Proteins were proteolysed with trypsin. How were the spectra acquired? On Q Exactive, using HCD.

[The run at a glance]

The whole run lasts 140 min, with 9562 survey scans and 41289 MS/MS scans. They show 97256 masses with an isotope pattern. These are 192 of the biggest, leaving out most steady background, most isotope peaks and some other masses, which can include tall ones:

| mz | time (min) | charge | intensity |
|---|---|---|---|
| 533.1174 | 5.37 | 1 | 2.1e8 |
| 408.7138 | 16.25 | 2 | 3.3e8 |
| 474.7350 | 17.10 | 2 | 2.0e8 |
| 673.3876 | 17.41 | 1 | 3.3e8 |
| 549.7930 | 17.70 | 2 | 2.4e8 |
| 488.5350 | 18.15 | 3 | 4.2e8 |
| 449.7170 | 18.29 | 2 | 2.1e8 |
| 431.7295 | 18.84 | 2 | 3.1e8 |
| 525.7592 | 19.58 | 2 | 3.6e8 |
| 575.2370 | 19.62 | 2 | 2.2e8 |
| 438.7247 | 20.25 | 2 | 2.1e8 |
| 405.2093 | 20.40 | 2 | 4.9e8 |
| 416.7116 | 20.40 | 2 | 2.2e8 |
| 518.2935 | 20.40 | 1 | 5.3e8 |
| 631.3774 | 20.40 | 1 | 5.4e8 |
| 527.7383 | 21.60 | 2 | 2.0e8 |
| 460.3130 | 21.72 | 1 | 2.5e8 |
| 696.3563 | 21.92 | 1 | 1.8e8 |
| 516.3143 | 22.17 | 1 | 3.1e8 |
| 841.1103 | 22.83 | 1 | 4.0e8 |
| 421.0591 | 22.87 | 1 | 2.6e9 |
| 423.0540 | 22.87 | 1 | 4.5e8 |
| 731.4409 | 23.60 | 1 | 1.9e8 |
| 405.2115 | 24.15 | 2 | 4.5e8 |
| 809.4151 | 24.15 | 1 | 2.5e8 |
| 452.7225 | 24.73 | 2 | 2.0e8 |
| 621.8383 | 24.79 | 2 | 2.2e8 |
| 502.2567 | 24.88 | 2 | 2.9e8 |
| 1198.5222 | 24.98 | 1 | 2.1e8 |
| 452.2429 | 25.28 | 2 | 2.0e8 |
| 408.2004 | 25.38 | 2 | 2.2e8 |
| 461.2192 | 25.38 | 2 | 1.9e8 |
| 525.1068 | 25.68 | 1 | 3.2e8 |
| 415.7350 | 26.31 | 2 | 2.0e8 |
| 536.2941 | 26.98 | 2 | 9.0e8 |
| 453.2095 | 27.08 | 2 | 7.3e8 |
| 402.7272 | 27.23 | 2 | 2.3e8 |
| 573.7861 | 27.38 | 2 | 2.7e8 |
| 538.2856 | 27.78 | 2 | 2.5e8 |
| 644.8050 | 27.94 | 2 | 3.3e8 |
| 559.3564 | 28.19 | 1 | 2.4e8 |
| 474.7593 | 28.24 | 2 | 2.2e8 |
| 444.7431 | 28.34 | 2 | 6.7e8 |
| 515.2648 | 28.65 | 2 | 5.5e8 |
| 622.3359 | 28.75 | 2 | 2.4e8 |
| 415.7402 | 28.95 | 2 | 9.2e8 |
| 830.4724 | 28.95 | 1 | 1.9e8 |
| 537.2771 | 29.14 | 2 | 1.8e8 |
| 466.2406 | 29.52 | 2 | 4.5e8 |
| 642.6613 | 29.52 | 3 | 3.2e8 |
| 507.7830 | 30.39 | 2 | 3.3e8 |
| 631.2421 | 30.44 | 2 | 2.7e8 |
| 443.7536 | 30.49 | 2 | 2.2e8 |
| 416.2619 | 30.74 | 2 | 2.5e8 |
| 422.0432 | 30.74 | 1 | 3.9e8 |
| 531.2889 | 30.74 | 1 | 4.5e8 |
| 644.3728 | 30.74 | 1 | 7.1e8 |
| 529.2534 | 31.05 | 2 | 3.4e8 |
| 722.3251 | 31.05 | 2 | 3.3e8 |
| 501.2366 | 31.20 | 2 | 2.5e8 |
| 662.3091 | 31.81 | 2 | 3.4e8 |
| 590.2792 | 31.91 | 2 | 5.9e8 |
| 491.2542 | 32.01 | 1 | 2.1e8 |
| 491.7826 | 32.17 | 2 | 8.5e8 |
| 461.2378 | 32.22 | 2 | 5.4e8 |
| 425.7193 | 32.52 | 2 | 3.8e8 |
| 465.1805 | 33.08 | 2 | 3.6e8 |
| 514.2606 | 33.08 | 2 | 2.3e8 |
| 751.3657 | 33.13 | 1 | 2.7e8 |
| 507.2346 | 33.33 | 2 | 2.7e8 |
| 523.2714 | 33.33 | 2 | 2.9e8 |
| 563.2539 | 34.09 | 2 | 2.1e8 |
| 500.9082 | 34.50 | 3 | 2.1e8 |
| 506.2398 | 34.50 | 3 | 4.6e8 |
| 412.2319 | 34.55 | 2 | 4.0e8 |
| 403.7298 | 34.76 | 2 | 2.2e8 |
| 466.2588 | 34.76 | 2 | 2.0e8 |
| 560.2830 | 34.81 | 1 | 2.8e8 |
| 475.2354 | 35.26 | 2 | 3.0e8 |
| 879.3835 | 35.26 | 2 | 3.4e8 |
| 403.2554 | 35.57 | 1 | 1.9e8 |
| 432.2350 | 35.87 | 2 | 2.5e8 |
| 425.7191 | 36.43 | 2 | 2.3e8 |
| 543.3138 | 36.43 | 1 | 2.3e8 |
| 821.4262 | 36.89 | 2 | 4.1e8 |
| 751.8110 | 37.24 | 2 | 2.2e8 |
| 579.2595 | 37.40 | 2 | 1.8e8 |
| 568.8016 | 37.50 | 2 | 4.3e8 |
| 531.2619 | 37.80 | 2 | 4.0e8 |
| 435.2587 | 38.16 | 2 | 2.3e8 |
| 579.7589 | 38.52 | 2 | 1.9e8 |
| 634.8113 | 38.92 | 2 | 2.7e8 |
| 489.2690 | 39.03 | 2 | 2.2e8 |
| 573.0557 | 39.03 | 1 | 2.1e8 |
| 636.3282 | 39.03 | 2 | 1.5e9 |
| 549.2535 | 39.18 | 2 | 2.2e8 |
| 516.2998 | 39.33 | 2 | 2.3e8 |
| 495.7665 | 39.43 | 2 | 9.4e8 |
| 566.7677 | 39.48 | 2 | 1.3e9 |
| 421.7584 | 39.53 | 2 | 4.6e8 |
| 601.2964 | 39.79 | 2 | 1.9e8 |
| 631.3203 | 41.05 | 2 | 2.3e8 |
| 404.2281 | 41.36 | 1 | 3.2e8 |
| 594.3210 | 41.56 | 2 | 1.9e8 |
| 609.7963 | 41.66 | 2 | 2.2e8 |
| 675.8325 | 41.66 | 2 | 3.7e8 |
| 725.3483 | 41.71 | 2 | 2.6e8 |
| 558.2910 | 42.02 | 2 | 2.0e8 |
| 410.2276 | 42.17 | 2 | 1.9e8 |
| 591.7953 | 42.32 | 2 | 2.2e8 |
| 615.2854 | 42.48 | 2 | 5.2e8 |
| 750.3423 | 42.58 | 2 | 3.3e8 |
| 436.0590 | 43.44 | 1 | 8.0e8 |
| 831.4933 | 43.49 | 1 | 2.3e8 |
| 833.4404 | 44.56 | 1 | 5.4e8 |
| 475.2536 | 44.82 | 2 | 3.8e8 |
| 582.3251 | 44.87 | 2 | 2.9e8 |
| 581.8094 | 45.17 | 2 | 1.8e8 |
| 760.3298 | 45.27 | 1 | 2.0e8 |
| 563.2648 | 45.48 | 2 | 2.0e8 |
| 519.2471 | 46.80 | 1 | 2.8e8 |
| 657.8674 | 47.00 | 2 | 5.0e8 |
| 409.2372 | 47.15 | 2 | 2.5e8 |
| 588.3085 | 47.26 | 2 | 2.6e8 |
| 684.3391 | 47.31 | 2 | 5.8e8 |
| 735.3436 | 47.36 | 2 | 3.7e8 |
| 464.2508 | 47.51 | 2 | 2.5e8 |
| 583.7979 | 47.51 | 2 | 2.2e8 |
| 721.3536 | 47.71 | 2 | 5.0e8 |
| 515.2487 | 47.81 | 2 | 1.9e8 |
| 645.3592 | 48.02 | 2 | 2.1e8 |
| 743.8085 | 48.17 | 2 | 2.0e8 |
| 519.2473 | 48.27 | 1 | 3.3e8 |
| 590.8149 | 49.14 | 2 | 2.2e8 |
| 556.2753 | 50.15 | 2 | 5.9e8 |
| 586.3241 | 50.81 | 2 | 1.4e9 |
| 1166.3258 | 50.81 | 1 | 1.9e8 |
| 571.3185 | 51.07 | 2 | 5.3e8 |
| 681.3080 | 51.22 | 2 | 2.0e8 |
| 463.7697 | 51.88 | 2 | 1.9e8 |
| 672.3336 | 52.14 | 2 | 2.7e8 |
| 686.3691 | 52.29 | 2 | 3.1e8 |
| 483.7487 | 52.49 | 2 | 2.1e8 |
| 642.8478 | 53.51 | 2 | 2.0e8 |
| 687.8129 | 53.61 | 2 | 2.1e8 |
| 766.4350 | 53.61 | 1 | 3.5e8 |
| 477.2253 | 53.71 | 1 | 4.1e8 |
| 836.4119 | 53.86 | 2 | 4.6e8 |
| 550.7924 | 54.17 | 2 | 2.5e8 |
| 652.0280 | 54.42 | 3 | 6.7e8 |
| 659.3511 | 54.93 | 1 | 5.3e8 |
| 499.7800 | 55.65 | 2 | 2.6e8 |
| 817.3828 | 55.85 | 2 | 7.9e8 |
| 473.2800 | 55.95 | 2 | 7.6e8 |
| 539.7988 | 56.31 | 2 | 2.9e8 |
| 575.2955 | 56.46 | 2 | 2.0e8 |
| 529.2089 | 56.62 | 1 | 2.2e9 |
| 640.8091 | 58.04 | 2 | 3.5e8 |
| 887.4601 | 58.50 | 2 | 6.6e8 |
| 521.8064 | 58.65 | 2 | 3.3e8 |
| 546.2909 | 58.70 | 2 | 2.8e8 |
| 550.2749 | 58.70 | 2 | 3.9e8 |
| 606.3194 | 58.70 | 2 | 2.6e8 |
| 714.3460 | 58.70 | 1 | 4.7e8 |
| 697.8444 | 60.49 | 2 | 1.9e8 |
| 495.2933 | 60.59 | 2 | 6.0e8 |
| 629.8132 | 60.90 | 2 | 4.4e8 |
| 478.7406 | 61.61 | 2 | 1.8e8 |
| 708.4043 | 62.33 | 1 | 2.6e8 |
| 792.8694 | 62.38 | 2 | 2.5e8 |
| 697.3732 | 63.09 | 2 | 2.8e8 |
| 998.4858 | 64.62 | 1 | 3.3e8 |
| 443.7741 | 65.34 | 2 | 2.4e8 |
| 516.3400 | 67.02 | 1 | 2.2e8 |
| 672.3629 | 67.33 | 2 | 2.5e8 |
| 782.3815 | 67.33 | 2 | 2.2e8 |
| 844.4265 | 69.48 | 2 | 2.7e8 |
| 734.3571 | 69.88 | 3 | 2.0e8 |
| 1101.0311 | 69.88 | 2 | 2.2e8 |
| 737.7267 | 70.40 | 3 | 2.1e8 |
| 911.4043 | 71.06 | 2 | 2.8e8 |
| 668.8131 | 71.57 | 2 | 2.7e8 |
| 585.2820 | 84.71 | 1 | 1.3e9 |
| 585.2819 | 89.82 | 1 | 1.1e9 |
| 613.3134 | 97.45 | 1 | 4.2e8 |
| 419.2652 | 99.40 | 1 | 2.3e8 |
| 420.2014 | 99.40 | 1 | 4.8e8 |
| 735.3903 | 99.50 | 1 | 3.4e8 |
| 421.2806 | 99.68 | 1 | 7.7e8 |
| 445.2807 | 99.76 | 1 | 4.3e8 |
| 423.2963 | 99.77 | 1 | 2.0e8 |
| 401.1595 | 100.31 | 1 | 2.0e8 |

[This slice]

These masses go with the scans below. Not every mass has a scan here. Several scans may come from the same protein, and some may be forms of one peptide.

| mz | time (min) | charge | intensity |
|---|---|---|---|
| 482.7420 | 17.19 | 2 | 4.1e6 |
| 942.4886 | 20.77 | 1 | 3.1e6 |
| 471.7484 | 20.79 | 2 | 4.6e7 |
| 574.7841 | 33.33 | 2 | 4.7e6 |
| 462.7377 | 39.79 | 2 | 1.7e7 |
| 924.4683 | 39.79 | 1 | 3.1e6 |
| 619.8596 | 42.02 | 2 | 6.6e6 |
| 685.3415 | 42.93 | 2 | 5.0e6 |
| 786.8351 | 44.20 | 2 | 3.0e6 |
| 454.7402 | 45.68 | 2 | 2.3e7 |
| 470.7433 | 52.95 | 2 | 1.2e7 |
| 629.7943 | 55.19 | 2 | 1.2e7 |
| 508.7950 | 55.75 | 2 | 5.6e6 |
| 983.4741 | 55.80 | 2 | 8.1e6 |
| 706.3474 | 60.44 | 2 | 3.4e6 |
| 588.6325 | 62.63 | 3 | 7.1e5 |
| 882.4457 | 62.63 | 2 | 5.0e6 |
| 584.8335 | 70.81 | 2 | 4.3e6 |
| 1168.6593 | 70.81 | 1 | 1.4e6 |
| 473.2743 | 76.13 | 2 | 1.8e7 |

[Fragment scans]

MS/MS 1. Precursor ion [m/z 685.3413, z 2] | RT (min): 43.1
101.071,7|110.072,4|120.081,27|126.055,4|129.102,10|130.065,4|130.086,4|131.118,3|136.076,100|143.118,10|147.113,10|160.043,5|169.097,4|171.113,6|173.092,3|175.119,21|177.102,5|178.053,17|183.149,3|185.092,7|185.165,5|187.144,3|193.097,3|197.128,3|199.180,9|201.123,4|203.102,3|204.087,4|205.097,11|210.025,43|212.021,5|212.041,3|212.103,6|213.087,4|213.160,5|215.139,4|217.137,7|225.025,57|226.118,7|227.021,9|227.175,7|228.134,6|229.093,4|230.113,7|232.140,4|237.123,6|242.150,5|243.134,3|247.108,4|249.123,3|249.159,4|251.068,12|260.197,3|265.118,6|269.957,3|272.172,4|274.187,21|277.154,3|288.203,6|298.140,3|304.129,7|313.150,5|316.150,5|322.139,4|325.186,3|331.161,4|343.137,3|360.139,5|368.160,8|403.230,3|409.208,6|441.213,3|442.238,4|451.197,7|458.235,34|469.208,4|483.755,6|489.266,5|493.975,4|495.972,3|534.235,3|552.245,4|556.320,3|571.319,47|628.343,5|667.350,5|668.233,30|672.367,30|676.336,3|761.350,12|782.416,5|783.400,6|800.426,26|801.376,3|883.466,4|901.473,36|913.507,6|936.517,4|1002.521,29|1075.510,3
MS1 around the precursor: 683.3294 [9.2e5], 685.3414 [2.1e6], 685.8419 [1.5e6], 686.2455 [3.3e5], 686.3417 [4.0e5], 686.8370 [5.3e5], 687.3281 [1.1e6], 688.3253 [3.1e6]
Peak annotations: {"175.119": "y1 +R", "274.187": "y2 +V", "403.230": "y3 +E", "571.319": "y5 +PA", "672.367": "y6 +T", "800.426": "y7 +Q", "901.473": "y8 +T", "1002.521": "y9 +T", "205.097": "b2 +FG", "368.160": "b3 +Y", "469.208": "b4 +T", "782.416": "y7-H2O", "783.400": "y7-NH3", "883.466": "y8-H2O", "442.238": "y8-H2O²⁺", "451.197": "b4-H2O", "552.245": "b5-H2O", "177.102": "a2", "441.213": "a4", "676.336": "p-H2O²⁺", "169.097": "PA internal", "185.092": "TT-H2O internal", "203.102": "TT internal", "212.103": "TQ-H2O internal", "230.113": "TQ internal", "237.123": "YT-CO internal", "247.108": "YT-H2O internal", "265.118": "YT internal", "298.140": "PAE internal", "304.129": "GYT-H2O internal", "313.150": "TTQ-H2O internal", "322.139": "GYT internal", "331.161": "TTQ internal", "101.071": "Imm-Q", "120.081": "Imm-F", "136.076": "Imm-Y"}
Putative IDs:
1. FGYTTQTPAEVR: 99%

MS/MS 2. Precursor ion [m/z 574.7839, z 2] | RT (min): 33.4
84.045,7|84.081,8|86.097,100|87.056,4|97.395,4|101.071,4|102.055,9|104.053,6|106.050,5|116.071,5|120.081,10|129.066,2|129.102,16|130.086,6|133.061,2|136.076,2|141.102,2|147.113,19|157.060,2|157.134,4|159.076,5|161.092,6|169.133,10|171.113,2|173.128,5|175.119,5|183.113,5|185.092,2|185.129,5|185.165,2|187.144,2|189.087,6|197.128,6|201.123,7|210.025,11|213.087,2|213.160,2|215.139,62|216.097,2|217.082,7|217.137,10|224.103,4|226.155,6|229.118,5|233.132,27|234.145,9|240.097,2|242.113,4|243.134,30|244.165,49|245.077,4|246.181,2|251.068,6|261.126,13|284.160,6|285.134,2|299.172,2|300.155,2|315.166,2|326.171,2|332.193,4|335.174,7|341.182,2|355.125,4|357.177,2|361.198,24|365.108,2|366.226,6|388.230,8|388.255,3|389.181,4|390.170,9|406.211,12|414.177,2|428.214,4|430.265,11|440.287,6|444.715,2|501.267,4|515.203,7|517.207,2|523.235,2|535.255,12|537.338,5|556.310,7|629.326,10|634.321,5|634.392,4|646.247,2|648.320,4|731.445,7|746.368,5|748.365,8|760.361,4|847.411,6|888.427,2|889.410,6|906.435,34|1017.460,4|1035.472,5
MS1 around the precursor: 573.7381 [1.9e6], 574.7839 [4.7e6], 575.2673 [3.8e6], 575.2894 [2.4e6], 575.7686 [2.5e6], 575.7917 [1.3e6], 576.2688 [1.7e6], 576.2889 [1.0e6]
Peak annotations: {"147.113": "y1 +K", "335.174": "y3 +GM", "406.211": "y4 +A", "535.255": "y5 +E", "634.321": "y6 +V", "748.365": "y7 +N", "906.435": "y9 +GT", "1035.472": "y10 +E", "243.134": "b2 +LE", "300.155": "b3 +G", "129.102": "y1-H2O", "130.086": "y1-NH3", "261.126": "y2-NH3", "389.181": "y4-NH3", "888.427": "y9-H2O", "889.410": "y9-NH3", "444.715": "y9-H2O²⁺", "1017.460": "y10-H2O", "215.139": "a2", "101.071": "AG-CO internal", "129.066": "AG internal", "159.076": "GT internal", "201.123": "VE-CO internal", "216.097": "TN internal", "229.118": "VE internal", "315.166": "TNV internal", "357.177": "VEAG internal", "84.045": "Imm-E-H2O", "84.081": "Imm-K-NH3", "86.097": "Imm-L/I", "87.056": "Imm-N", "102.055": "Imm-E", "104.053": "Imm-M"}
Putative IDs:
1. LEGTNVEAGMK: 99%
Further peaks fit a co-eluting peptide: M[+15.9949]IEMGAAADPK, charge 2, m/z 575.27; its peaks: y2 244.165, b3 390.170, y5 501.267, y7 629.326, y8 760.361

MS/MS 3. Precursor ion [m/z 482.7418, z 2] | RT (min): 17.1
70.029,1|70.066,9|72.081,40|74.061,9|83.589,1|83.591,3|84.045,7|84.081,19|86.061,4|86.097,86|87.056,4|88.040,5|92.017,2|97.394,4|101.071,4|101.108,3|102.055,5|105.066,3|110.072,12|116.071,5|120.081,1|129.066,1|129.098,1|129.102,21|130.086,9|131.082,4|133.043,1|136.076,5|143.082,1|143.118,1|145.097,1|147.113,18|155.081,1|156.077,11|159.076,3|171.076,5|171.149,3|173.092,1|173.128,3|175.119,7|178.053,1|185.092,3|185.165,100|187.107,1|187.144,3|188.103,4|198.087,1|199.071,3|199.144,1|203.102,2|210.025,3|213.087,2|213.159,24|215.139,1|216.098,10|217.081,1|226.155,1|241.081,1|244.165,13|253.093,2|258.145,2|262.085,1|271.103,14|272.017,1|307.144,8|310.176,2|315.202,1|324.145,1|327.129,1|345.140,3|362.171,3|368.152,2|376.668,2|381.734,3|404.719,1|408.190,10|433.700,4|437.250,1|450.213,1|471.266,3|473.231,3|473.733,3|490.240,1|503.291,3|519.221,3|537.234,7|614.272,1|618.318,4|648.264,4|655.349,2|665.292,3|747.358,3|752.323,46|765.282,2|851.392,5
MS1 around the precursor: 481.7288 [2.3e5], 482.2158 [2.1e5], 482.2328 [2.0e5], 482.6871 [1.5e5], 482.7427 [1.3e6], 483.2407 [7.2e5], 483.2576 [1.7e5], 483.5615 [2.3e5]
Peak annotations: {"147.113": "y1 +K", "408.190": "y3 +C[+57.0215]T", "665.292": "y5 +EQ", "752.323": "y6 +S", "376.668": "y6²⁺", "851.392": "y7 +V", "213.159": "b2 +LV", "129.102": "y1-H2O", "130.086": "y1-NH3", "519.221": "y4-NH3", "648.264": "y5-NH3", "324.145": "y5-H2O²⁺", "368.152": "y6-NH3²⁺", "185.165": "a2", "473.733": "p-H2O²⁺", "187.107": "VS internal", "199.071": "SE-H2O internal", "217.081": "SE internal", "262.085": "C[+57.0215]T internal", "327.129": "SEQ-H2O internal", "345.140": "SEQ internal", "72.081": "Imm-V", "74.061": "Imm-T", "84.045": "Imm-E-H2O", "84.081": "Imm-K-NH3", "86.097": "Imm-L/I", "101.071": "Imm-Q", "101.108": "Imm-K", "102.055": "Imm-E", "133.043": "Imm-C(cam)"}
Putative IDs:
1. LVSEQC[+57.0215]TK: 65%
2. another sequence or form: 35%

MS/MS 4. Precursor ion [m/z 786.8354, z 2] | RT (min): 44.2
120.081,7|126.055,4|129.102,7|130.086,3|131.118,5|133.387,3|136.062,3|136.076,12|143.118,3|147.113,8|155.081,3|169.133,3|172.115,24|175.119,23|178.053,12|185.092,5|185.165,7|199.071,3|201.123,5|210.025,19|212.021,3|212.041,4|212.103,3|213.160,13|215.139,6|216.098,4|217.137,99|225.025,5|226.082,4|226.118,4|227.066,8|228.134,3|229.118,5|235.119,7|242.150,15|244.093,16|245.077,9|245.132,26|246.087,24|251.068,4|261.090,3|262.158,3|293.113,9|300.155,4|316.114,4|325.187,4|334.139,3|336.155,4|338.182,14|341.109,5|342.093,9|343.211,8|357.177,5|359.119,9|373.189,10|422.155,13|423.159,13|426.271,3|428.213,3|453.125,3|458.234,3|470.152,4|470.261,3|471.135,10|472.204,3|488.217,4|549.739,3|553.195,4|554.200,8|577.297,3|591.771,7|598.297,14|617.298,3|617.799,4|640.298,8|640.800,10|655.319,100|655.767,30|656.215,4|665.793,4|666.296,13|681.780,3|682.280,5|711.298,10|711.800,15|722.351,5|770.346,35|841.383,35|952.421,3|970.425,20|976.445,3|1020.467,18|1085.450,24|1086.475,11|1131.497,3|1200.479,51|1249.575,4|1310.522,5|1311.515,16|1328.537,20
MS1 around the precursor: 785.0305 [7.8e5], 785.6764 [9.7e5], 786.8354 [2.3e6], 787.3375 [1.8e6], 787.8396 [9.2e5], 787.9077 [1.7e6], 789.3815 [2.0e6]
Peak annotations: {"175.119": "y1 +R", "338.182": "y2 +Y", "598.297": "y4 +PY", "655.319": "y5 +G", "770.346": "y6 +D", "841.383": "y7 +A", "970.425": "y8 +E", "1085.450": "y9 +D", "1200.479": "y10 +D", "1328.537": "y11 +Q", "245.132": "b2 +ML", "373.189": "b3 +Q", "488.217": "b4 +D", "952.421": "y8-H2O", "1310.522": "y11-H2O", "1311.515": "y11-NH3", "655.767": "y11-H2O²⁺", "217.137": "a2", "155.081": "GP internal", "216.098": "QD-CO internal", "227.066": "DE-H2O internal", "242.150": "LQ internal", "244.093": "QD internal", "245.077": "DE internal", "316.114": "DEA internal", "357.177": "LQD internal", "359.119": "QDD internal", "472.204": "LQDD internal", "136.076": "Imm-Y"}
Putative IDs:
1. MLQDDEADGPYYR: 99%

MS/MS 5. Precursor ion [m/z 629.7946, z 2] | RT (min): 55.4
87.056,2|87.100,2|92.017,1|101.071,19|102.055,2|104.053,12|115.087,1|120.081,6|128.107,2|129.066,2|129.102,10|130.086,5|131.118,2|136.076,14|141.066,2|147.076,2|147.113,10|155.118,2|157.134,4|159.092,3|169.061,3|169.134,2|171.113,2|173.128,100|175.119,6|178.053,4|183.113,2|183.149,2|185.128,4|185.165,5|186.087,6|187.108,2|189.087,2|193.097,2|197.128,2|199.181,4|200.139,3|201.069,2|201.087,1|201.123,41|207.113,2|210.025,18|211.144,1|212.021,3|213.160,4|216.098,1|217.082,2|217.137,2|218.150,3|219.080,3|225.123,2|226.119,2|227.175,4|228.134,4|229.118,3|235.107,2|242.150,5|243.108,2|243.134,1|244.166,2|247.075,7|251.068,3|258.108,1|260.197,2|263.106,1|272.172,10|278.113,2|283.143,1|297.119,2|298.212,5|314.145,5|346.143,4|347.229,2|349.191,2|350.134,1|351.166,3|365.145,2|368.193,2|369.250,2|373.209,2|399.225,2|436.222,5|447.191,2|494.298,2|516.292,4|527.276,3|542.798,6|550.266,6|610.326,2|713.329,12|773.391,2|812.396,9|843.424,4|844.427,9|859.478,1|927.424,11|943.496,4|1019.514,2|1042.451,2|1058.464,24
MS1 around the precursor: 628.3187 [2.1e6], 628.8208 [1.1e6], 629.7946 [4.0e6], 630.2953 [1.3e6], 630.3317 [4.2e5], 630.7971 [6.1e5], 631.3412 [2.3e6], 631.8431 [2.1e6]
Peak annotations: {"147.113": "y1 +K", "218.150": "y2 +A", "349.191": "y3 +M", "436.222": "y4 +S", "550.266": "y5 +N", "713.329": "y6 +Y", "812.396": "y7 +V", "927.424": "y8 +D", "1058.464": "y9 +M", "201.123": "b2 +TV", "447.191": "b4 +MD", "129.102": "y1-H2O", "130.086": "y1-NH3", "200.139": "y2-H2O", "183.113": "b2-H2O", "173.128": "a2", "201.069": "SM-H2O internal", "219.080": "SM internal", "247.075": "MD internal", "278.113": "YN internal", "346.143": "VMD internal", "365.145": "YNS internal", "87.056": "Imm-N", "104.053": "Imm-M", "136.076": "Imm-Y"}
Putative IDs:
1. TVMDVYNSMAK: 99%

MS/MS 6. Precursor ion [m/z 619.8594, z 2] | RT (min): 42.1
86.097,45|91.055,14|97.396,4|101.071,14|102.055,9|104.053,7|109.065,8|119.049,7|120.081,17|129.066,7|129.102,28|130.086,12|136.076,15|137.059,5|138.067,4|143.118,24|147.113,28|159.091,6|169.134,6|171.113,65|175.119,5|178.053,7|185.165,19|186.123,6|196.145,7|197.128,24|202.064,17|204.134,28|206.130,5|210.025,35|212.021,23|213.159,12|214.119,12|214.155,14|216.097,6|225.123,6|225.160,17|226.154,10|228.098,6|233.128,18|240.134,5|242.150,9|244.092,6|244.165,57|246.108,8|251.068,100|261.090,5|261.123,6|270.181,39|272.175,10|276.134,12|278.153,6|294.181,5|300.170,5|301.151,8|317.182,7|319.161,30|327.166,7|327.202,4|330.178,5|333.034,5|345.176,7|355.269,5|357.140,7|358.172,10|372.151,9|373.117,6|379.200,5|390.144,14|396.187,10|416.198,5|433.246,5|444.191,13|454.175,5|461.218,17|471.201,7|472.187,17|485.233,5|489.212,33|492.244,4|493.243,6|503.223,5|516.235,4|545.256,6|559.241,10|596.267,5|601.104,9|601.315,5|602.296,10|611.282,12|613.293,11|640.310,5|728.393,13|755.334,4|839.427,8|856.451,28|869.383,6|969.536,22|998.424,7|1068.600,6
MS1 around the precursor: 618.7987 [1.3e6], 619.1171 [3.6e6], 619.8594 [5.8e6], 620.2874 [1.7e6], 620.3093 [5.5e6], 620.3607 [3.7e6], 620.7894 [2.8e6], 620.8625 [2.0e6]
Peak annotations: {"147.113": "y1 +K", "244.165": "y2 +P", "728.393": "y6", "856.451": "y7 +Q", "969.536": "y8 +I", "1068.600": "y9 +V", "171.113": "b2 +VA", "270.181": "b3 +V", "129.102": "y1-H2O", "130.086": "y1-NH3", "226.154": "y2-H2O", "839.427": "y7-NH3", "143.118": "a2", "372.151": "QDQ internal", "485.233": "IQDQ internal", "86.097": "Imm-L/I", "101.071": "Imm-Q"}
Putative IDs:
1. VAVIQDQQIPK: 99%

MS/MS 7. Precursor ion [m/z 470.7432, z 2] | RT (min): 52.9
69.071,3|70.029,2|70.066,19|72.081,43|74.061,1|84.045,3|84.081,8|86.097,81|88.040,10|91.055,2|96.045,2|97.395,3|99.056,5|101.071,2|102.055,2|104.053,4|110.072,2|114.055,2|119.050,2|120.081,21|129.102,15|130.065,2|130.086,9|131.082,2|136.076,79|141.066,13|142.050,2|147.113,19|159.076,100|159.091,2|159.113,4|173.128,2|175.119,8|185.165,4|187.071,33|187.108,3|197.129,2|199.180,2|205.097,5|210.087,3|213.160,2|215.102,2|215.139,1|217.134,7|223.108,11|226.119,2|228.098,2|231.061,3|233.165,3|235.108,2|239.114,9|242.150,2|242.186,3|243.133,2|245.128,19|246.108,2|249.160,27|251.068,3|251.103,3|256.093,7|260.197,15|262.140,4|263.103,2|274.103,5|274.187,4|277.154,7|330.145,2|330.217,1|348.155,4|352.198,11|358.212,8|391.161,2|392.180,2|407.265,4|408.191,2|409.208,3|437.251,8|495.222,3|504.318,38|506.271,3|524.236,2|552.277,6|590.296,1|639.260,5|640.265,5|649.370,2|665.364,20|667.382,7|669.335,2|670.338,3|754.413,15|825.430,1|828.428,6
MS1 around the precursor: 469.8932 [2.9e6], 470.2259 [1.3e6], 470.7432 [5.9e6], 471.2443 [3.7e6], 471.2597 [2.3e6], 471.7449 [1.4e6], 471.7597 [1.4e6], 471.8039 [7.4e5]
Peak annotations: {"147.113": "y1 +K", "260.197": "y2 +I", "407.265": "y3 +F", "504.318": "y4 +P", "667.382": "y5 +Y", "754.413": "y6 +S", "187.071": "b2 +DA", "274.103": "b3 +S", "129.102": "y1-H2O", "130.086": "y1-NH3", "242.186": "y2-H2O", "256.093": "b3-H2O", "88.040": "a1", "159.076": "a2", "246.108": "a3", "217.134": "PF-CO internal", "223.108": "SY-CO internal", "245.128": "PF internal", "251.103": "SY internal", "330.145": "SYP-H2O internal", "348.155": "SYP internal", "358.212": "PFI internal", "408.191": "YPF internal", "495.222": "SYPF internal", "70.066": "Imm-P", "84.081": "Imm-K-NH3", "86.097": "Imm-L/I", "120.081": "Imm-F", "136.076": "Imm-Y"}
Putative IDs:
1. DASYPFIK: 50%
2. DASYPFLK: 50%
Mass alone cannot separate the I and L versions.

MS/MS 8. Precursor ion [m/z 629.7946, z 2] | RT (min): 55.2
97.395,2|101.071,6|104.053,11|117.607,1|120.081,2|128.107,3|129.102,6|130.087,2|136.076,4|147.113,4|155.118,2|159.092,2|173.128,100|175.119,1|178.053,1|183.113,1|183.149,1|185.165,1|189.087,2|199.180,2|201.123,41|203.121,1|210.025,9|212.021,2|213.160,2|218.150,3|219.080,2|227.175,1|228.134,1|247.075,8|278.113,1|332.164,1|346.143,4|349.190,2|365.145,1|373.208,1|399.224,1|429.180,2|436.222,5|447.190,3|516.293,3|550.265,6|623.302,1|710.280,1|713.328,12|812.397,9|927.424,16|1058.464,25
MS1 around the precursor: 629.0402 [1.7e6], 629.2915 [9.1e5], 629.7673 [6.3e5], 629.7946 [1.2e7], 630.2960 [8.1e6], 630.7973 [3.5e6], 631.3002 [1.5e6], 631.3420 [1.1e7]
Same precursor as scan 5 and at about the same time. Recurring here: scan 5's y2, y3, y4, y5, y6, y7, y8 and y9.
Peak annotations: {"147.113": "y1 +K", "218.150": "y2 +A", "349.190": "y3 +M", "436.222": "y4 +S", "550.265": "y5 +N", "713.328": "y6 +Y", "812.397": "y7 +V", "927.424": "y8 +D", "1058.464": "y9 +M", "201.123": "b2 +TV", "332.164": "b3 +M", "447.190": "b4 +D", "129.102": "y1-H2O", "130.087": "y1-NH3", "183.113": "b2-H2O", "429.180": "b4-H2O", "173.128": "a2", "219.080": "SM internal", "247.075": "MD internal", "278.113": "YN internal", "346.143": "VMD internal", "365.145": "YNS internal", "104.053": "Imm-M", "136.076": "Imm-Y"}
Putative IDs:
1. TVMDVYNSMAK: 99%

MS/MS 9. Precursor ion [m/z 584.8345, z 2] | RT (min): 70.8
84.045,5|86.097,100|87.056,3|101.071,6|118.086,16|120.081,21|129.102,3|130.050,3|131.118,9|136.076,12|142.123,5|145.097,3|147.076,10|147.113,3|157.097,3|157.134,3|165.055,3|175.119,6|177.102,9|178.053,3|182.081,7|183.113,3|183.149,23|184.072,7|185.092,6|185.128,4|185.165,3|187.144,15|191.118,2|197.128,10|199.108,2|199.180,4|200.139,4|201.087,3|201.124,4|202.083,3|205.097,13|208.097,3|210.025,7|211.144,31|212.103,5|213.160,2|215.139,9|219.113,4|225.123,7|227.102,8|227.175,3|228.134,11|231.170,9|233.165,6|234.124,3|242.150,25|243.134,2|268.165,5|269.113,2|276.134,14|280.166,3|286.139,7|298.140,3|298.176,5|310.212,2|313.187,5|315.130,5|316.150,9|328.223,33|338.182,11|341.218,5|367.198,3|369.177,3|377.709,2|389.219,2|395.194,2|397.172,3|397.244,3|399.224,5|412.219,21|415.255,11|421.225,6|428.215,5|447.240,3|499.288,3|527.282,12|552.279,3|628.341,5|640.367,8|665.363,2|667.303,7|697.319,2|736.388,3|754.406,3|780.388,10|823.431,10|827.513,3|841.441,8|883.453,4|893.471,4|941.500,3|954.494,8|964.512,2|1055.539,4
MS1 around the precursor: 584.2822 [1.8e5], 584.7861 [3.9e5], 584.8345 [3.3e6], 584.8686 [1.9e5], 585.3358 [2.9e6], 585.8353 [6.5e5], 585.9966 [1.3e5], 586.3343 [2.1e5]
Peak annotations: {"118.086": "y1 +V", "231.170": "y2 +L", "328.223": "y3 +P", "415.255": "y4 +S", "242.150": "b2 +LQ", "313.187": "b3 +A", "428.215": "b4 +D", "527.282": "b5 +V", "640.367": "b6 +L", "754.406": "b7 +N", "841.441": "b8 +S", "213.160": "y2-H2O", "310.212": "y3-H2O", "397.244": "y4-H2O", "225.123": "b2-NH3", "823.431": "b8-H2O", "499.288": "a5", "280.166": "SPL-H2O internal", "286.139": "ADV internal", "298.176": "SPL internal", "315.130": "QAD internal", "399.224": "ADVL internal", "412.219": "LNSP internal", "84.045": "Imm-Q-NH3", "86.097": "Imm-L/I", "87.056": "Imm-N", "101.071": "Imm-Q"}
Putative IDs:
1. LQADVLNSPLV: 99%

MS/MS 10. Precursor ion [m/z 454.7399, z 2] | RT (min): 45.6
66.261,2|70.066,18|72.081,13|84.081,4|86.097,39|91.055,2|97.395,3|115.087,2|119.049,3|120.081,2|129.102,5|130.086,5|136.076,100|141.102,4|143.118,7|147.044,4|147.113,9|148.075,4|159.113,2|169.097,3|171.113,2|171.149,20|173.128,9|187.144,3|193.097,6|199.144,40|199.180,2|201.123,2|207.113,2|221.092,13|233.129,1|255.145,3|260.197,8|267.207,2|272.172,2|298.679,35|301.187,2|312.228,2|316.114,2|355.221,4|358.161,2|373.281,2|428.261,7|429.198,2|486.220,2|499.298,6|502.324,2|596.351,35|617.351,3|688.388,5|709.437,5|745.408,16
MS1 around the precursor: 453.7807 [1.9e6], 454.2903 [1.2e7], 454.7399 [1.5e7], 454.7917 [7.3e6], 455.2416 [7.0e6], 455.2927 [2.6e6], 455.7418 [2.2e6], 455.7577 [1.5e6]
Peak annotations: {"147.113": "y1 +K", "260.197": "y2 +L", "617.351": "y5 +LED", "688.388": "y6 +A", "745.408": "y7 +G", "221.092": "b2 +YG", "129.102": "y1-H2O", "130.086": "y1-NH3", "193.097": "a2", "358.161": "LED internal", "429.198": "ALED internal", "84.081": "Imm-K-NH3", "86.097": "Imm-L/I", "136.076": "Imm-Y"}
Putative IDs:
1. YGALEDLK: 80%
2. another sequence or form: 20%

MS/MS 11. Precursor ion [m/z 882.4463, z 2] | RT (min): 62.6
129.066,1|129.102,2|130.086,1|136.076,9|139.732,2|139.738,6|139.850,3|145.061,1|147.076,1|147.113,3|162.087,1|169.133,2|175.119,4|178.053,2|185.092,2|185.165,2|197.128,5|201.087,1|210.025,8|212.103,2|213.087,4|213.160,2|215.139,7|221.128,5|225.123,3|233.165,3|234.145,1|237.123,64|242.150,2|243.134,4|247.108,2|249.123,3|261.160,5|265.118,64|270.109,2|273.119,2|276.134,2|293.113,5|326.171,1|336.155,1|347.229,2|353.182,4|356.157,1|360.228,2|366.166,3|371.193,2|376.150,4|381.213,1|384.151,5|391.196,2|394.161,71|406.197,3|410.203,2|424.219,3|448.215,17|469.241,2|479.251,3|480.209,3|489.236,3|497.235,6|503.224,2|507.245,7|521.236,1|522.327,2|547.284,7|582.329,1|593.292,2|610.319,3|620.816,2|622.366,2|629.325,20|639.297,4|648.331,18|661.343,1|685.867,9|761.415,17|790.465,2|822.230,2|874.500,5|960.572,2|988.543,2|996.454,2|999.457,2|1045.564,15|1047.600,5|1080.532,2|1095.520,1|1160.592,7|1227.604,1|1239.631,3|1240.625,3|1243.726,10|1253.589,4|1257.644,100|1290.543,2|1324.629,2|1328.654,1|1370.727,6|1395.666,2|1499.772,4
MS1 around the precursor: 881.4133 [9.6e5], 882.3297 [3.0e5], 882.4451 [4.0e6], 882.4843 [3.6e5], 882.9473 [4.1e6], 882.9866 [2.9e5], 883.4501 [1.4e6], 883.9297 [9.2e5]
Peak annotations: {"175.119": "y1 +R", "391.196": "y3 +SE", "448.215": "y4 +G", "547.284": "y5 +V", "648.331": "y6 +T", "761.415": "y7 +I", "874.500": "y8 +I", "988.543": "y9 +N", "1045.564": "y10 +G", "1160.592": "y11 +D", "1257.644": "y12 +P", "629.325": "y12²⁺", "1370.727": "y13 +L", "685.867": "y13²⁺", "1499.772": "y14 +E", "265.118": "b2 +TY", "394.161": "b3 +E", "507.245": "b4 +L", "1239.631": "y12-H2O", "1240.625": "y12-NH3", "620.816": "y12-NH3²⁺", "247.108": "b2-H2O", "376.150": "b3-H2O", "489.236": "b4-H2O", "237.123": "a2", "366.166": "a3", "479.251": "a4", "145.061": "GS internal", "185.092": "PD-CO internal", "197.128": "IT-H2O internal", "213.087": "PD internal", "215.139": "IT internal", "225.123": "EL-H2O internal", "243.134": "EL internal", "270.109": "PDG internal", "293.113": "YE internal", "326.171": "LPD internal", "384.151": "PDGN internal", "406.197": "YEL internal", "497.235": "PDGNI internal", "610.319": "PDGNII internal", "136.076": "Imm-Y"}
Putative IDs:
1. TYELPDGNIITVGSER: 99%

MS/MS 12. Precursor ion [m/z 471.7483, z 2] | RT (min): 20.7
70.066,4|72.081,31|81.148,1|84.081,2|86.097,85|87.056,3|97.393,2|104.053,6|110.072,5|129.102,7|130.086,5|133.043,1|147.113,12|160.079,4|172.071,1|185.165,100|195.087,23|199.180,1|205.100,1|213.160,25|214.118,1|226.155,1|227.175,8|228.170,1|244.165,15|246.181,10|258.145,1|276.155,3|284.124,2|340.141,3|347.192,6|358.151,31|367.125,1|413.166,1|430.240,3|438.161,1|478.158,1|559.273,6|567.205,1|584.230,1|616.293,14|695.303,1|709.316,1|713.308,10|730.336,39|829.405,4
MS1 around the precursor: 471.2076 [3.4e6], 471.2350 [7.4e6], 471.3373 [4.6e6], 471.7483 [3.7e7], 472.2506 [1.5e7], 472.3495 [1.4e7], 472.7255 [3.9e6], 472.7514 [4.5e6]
Peak annotations: {"147.113": "y1 +K", "276.155": "y2 +E", "347.192": "y3 +A", "559.273": "y5 +PD", "616.293": "y6 +G", "730.336": "y7 +N", "829.405": "y8 +V", "213.160": "b2 +LV", "129.102": "y1-H2O", "130.086": "y1-NH3", "258.145": "y2-H2O", "713.308": "y7-NH3", "185.165": "a2", "172.071": "NG internal", "214.118": "VN internal", "284.124": "PDA internal", "413.166": "PDAE internal", "70.066": "Imm-P", "72.081": "Imm-V", "84.081": "Imm-K-NH3", "86.097": "Imm-L/I", "87.056": "Imm-N"}
Putative IDs:
1. LVNGPDAEK: 99%

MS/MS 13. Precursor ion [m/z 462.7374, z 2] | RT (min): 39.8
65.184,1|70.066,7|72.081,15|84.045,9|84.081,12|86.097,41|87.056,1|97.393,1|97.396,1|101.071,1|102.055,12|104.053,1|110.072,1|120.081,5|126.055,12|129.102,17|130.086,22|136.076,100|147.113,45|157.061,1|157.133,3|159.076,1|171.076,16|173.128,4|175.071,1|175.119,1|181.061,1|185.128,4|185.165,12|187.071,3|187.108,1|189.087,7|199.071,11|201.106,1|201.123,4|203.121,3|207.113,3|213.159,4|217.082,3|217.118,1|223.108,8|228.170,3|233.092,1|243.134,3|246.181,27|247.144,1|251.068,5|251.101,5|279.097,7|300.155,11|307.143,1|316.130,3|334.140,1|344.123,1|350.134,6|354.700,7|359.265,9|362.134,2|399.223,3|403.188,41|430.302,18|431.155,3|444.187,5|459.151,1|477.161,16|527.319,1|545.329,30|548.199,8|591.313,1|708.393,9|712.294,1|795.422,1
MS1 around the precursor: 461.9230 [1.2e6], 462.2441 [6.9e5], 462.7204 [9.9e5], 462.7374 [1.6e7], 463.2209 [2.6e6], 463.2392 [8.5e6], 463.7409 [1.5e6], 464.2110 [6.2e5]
Peak annotations: {"147.113": "y1 +K", "246.181": "y2 +V", "359.265": "y3 +L", "430.302": "y4 +A", "545.329": "y5 +D", "708.393": "y6 +Y", "354.700": "y6²⁺", "795.422": "y7 +S", "217.082": "b2 +ES", "129.102": "y1-H2O", "130.086": "y1-NH3", "228.170": "y2-H2O", "527.319": "y5-H2O", "199.071": "b2-H2O", "362.134": "b3-H2O", "477.161": "b4-H2O", "548.199": "b5-H2O", "102.055": "a1", "189.087": "a2", "157.133": "AL-CO internal", "159.076": "DA-CO internal", "185.128": "AL internal", "185.165": "LV-CO internal", "187.071": "DA internal", "213.159": "LV internal", "223.108": "SY-CO internal", "233.092": "SY-H2O internal", "251.101": "SY internal", "279.097": "YD internal", "300.155": "DAL internal", "350.134": "YDA internal", "399.223": "DALV internal", "72.081": "Imm-V", "84.045": "Imm-E-H2O", "84.081": "Imm-K-NH3", "86.097": "Imm-L/I", "136.076": "Imm-Y"}
Putative IDs:
1. ESYDALVK: 99%

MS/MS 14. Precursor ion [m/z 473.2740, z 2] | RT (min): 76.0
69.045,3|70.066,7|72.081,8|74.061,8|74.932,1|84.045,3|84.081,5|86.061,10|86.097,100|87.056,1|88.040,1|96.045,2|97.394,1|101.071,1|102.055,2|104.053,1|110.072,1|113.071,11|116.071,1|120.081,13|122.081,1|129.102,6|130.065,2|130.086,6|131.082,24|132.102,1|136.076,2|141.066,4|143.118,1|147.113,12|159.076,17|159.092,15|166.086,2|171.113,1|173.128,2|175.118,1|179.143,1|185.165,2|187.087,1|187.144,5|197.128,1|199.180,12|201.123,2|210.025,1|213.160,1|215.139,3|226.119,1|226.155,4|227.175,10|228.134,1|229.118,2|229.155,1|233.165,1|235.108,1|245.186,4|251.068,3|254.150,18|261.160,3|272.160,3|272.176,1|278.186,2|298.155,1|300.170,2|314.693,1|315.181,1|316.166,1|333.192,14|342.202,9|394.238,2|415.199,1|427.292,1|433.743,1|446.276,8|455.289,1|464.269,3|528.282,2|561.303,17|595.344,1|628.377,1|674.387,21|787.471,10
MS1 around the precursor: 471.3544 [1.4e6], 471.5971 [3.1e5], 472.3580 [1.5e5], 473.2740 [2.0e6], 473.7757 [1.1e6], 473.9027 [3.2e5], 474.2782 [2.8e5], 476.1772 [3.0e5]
Peak annotations: {"175.118": "y1 +R", "333.192": "y3 +GT", "446.276": "y4 +L", "561.303": "y5 +D", "674.387": "y6 +I", "787.471": "y7 +L", "394.238": "y7²⁺", "159.076": "b2 +TG", "272.160": "b3 +L", "315.181": "y3-H2O", "316.166": "y3-NH3", "141.066": "b2-H2O", "254.150": "b3-H2O", "595.344": "b6-H2O", "74.061": "a1", "131.082": "a2", "464.269": "p-H2O²⁺", "143.118": "GL-CO internal", "171.113": "GL internal", "199.180": "LI-CO internal", "201.123": "ID-CO internal", "227.175": "LI internal", "229.118": "ID internal", "342.202": "LID internal", "455.289": "LIDL internal", "86.097": "Imm-L/I", "88.040": "Imm-D"}
Putative IDs:
1. TGLIDLGTR: 75%
2. another sequence or form: 25%

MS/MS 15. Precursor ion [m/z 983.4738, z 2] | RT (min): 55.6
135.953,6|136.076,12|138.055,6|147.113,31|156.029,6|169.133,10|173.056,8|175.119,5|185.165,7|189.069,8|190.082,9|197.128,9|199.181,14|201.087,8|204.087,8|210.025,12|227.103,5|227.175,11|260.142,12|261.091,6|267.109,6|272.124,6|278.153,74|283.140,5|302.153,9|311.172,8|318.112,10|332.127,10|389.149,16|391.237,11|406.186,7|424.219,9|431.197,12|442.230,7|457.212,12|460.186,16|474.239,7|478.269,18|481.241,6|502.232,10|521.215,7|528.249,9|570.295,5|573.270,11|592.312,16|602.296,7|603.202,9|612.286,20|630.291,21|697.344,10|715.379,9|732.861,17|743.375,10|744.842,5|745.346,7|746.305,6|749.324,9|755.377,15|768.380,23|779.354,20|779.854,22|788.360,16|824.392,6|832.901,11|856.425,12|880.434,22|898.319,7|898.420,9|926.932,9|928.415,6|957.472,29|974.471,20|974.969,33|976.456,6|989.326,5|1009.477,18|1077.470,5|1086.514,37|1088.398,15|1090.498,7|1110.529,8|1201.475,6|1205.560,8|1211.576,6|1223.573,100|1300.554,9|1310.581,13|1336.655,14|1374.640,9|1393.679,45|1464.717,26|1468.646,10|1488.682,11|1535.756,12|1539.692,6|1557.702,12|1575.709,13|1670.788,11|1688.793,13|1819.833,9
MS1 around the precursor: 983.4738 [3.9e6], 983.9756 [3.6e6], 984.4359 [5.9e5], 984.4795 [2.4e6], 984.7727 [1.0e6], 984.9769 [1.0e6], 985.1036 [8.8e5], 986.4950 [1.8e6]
Peak annotations: {"175.119": "y1 +R", "406.186": "y3 +AC[+57.0215]", "521.215": "y4 +D", "749.324": "y6 +DL", "976.456": "y8 +NI", "1090.498": "y9 +N", "1310.581": "y11 +GY", "1468.646": "y13 +GT", "1539.692": "y14 +A", "926.932": "y17²⁺ +IAE", "227.175": "b2 +LI", "1086.514": "b11-H2O", "199.181": "a2", "974.471": "p-H2O²⁺", "974.969": "p-NH3²⁺", "136.076": "Imm-Y"}
Putative IDs:
1. LIAEAGTGYNNIDLDAC[+57.0215]R: 99%

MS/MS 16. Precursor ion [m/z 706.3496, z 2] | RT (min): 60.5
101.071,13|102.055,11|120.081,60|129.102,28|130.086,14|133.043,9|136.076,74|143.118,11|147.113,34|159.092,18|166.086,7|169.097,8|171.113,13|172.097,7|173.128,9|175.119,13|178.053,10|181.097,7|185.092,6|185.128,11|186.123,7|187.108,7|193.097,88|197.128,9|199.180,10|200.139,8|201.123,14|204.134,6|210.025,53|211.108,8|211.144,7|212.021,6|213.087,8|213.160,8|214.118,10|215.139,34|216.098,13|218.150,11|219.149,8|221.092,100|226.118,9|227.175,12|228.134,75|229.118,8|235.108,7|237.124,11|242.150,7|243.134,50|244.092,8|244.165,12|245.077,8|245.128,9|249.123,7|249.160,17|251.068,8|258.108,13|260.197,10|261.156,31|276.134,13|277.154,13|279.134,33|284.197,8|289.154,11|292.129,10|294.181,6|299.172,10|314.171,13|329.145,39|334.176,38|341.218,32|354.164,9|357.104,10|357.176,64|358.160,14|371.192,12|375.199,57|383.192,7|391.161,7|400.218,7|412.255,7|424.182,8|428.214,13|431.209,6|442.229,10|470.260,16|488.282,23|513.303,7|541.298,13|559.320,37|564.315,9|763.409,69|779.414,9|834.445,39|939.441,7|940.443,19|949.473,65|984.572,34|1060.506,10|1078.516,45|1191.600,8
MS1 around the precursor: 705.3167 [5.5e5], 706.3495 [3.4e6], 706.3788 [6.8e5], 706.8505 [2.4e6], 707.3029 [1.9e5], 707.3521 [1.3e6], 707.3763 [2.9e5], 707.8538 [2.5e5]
Peak annotations: {"147.113": "y1 +K", "204.134": "y2 +G", "261.156": "y3 +G", "375.199": "y4 +N", "488.282": "y5 +I", "559.320": "y6 +A", "763.409": "y8 +GF", "834.445": "y9 +A", "949.473": "y10 +D", "1078.516": "y11 +E", "1191.600": "y12 +L", "221.092": "b2 +GY", "334.176": "b3 +L", "129.102": "y1-H2O", "130.086": "y1-NH3", "186.123": "y2-H2O", "187.108": "y2-NH3", "1060.506": "y11-H2O", "193.097": "a2", "185.128": "AI internal", "200.139": "IN-CO internal", "215.139": "LE-CO internal", "228.134": "IN internal", "243.134": "LE internal", "244.092": "DAG internal", "245.077": "ED internal", "249.160": "YL-CO internal", "276.134": "AGF internal", "277.154": "YL internal", "299.172": "AIN internal", "358.160": "LED internal", "391.161": "DAGF internal", "102.055": "Imm-E", "120.081": "Imm-F", "136.076": "Imm-Y"}
Putative IDs:
1. GYLEDAGFAINGGK: 99%

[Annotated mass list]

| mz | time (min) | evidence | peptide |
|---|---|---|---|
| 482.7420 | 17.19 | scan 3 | LVSEQC[+57.0215]TK (uncertain) |
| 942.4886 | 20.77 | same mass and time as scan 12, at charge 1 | LVNGPDAEK |
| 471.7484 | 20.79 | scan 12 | LVNGPDAEK |
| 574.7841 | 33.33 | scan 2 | LEGTNVEAGMK |
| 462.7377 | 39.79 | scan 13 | ESYDALVK |
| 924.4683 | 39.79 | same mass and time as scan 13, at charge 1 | ESYDALVK |
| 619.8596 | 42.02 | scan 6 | VAVIQDQQIPK |
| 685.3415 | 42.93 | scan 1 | FGYTTQTPAEVR |
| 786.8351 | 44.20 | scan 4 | MLQDDEADGPYYR |
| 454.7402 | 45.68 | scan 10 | YGALEDLK (uncertain) |
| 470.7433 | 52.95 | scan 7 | DASYPFIK (I or L uncertain) |
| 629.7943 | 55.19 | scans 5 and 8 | TVMDVYNSMAK |
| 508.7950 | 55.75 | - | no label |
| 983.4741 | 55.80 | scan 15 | LIAEAGTGYNNIDLDAC[+57.0215]R |
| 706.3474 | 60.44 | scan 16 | GYLEDAGFAINGGK |
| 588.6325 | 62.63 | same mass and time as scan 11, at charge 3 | TYELPDGNIITVGSER |
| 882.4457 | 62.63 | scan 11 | TYELPDGNIITVGSER |
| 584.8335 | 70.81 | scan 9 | LQADVLNSPLV |
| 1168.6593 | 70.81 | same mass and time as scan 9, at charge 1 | LQADVLNSPLV |
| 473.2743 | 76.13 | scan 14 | TGLIDLGTR (uncertain) |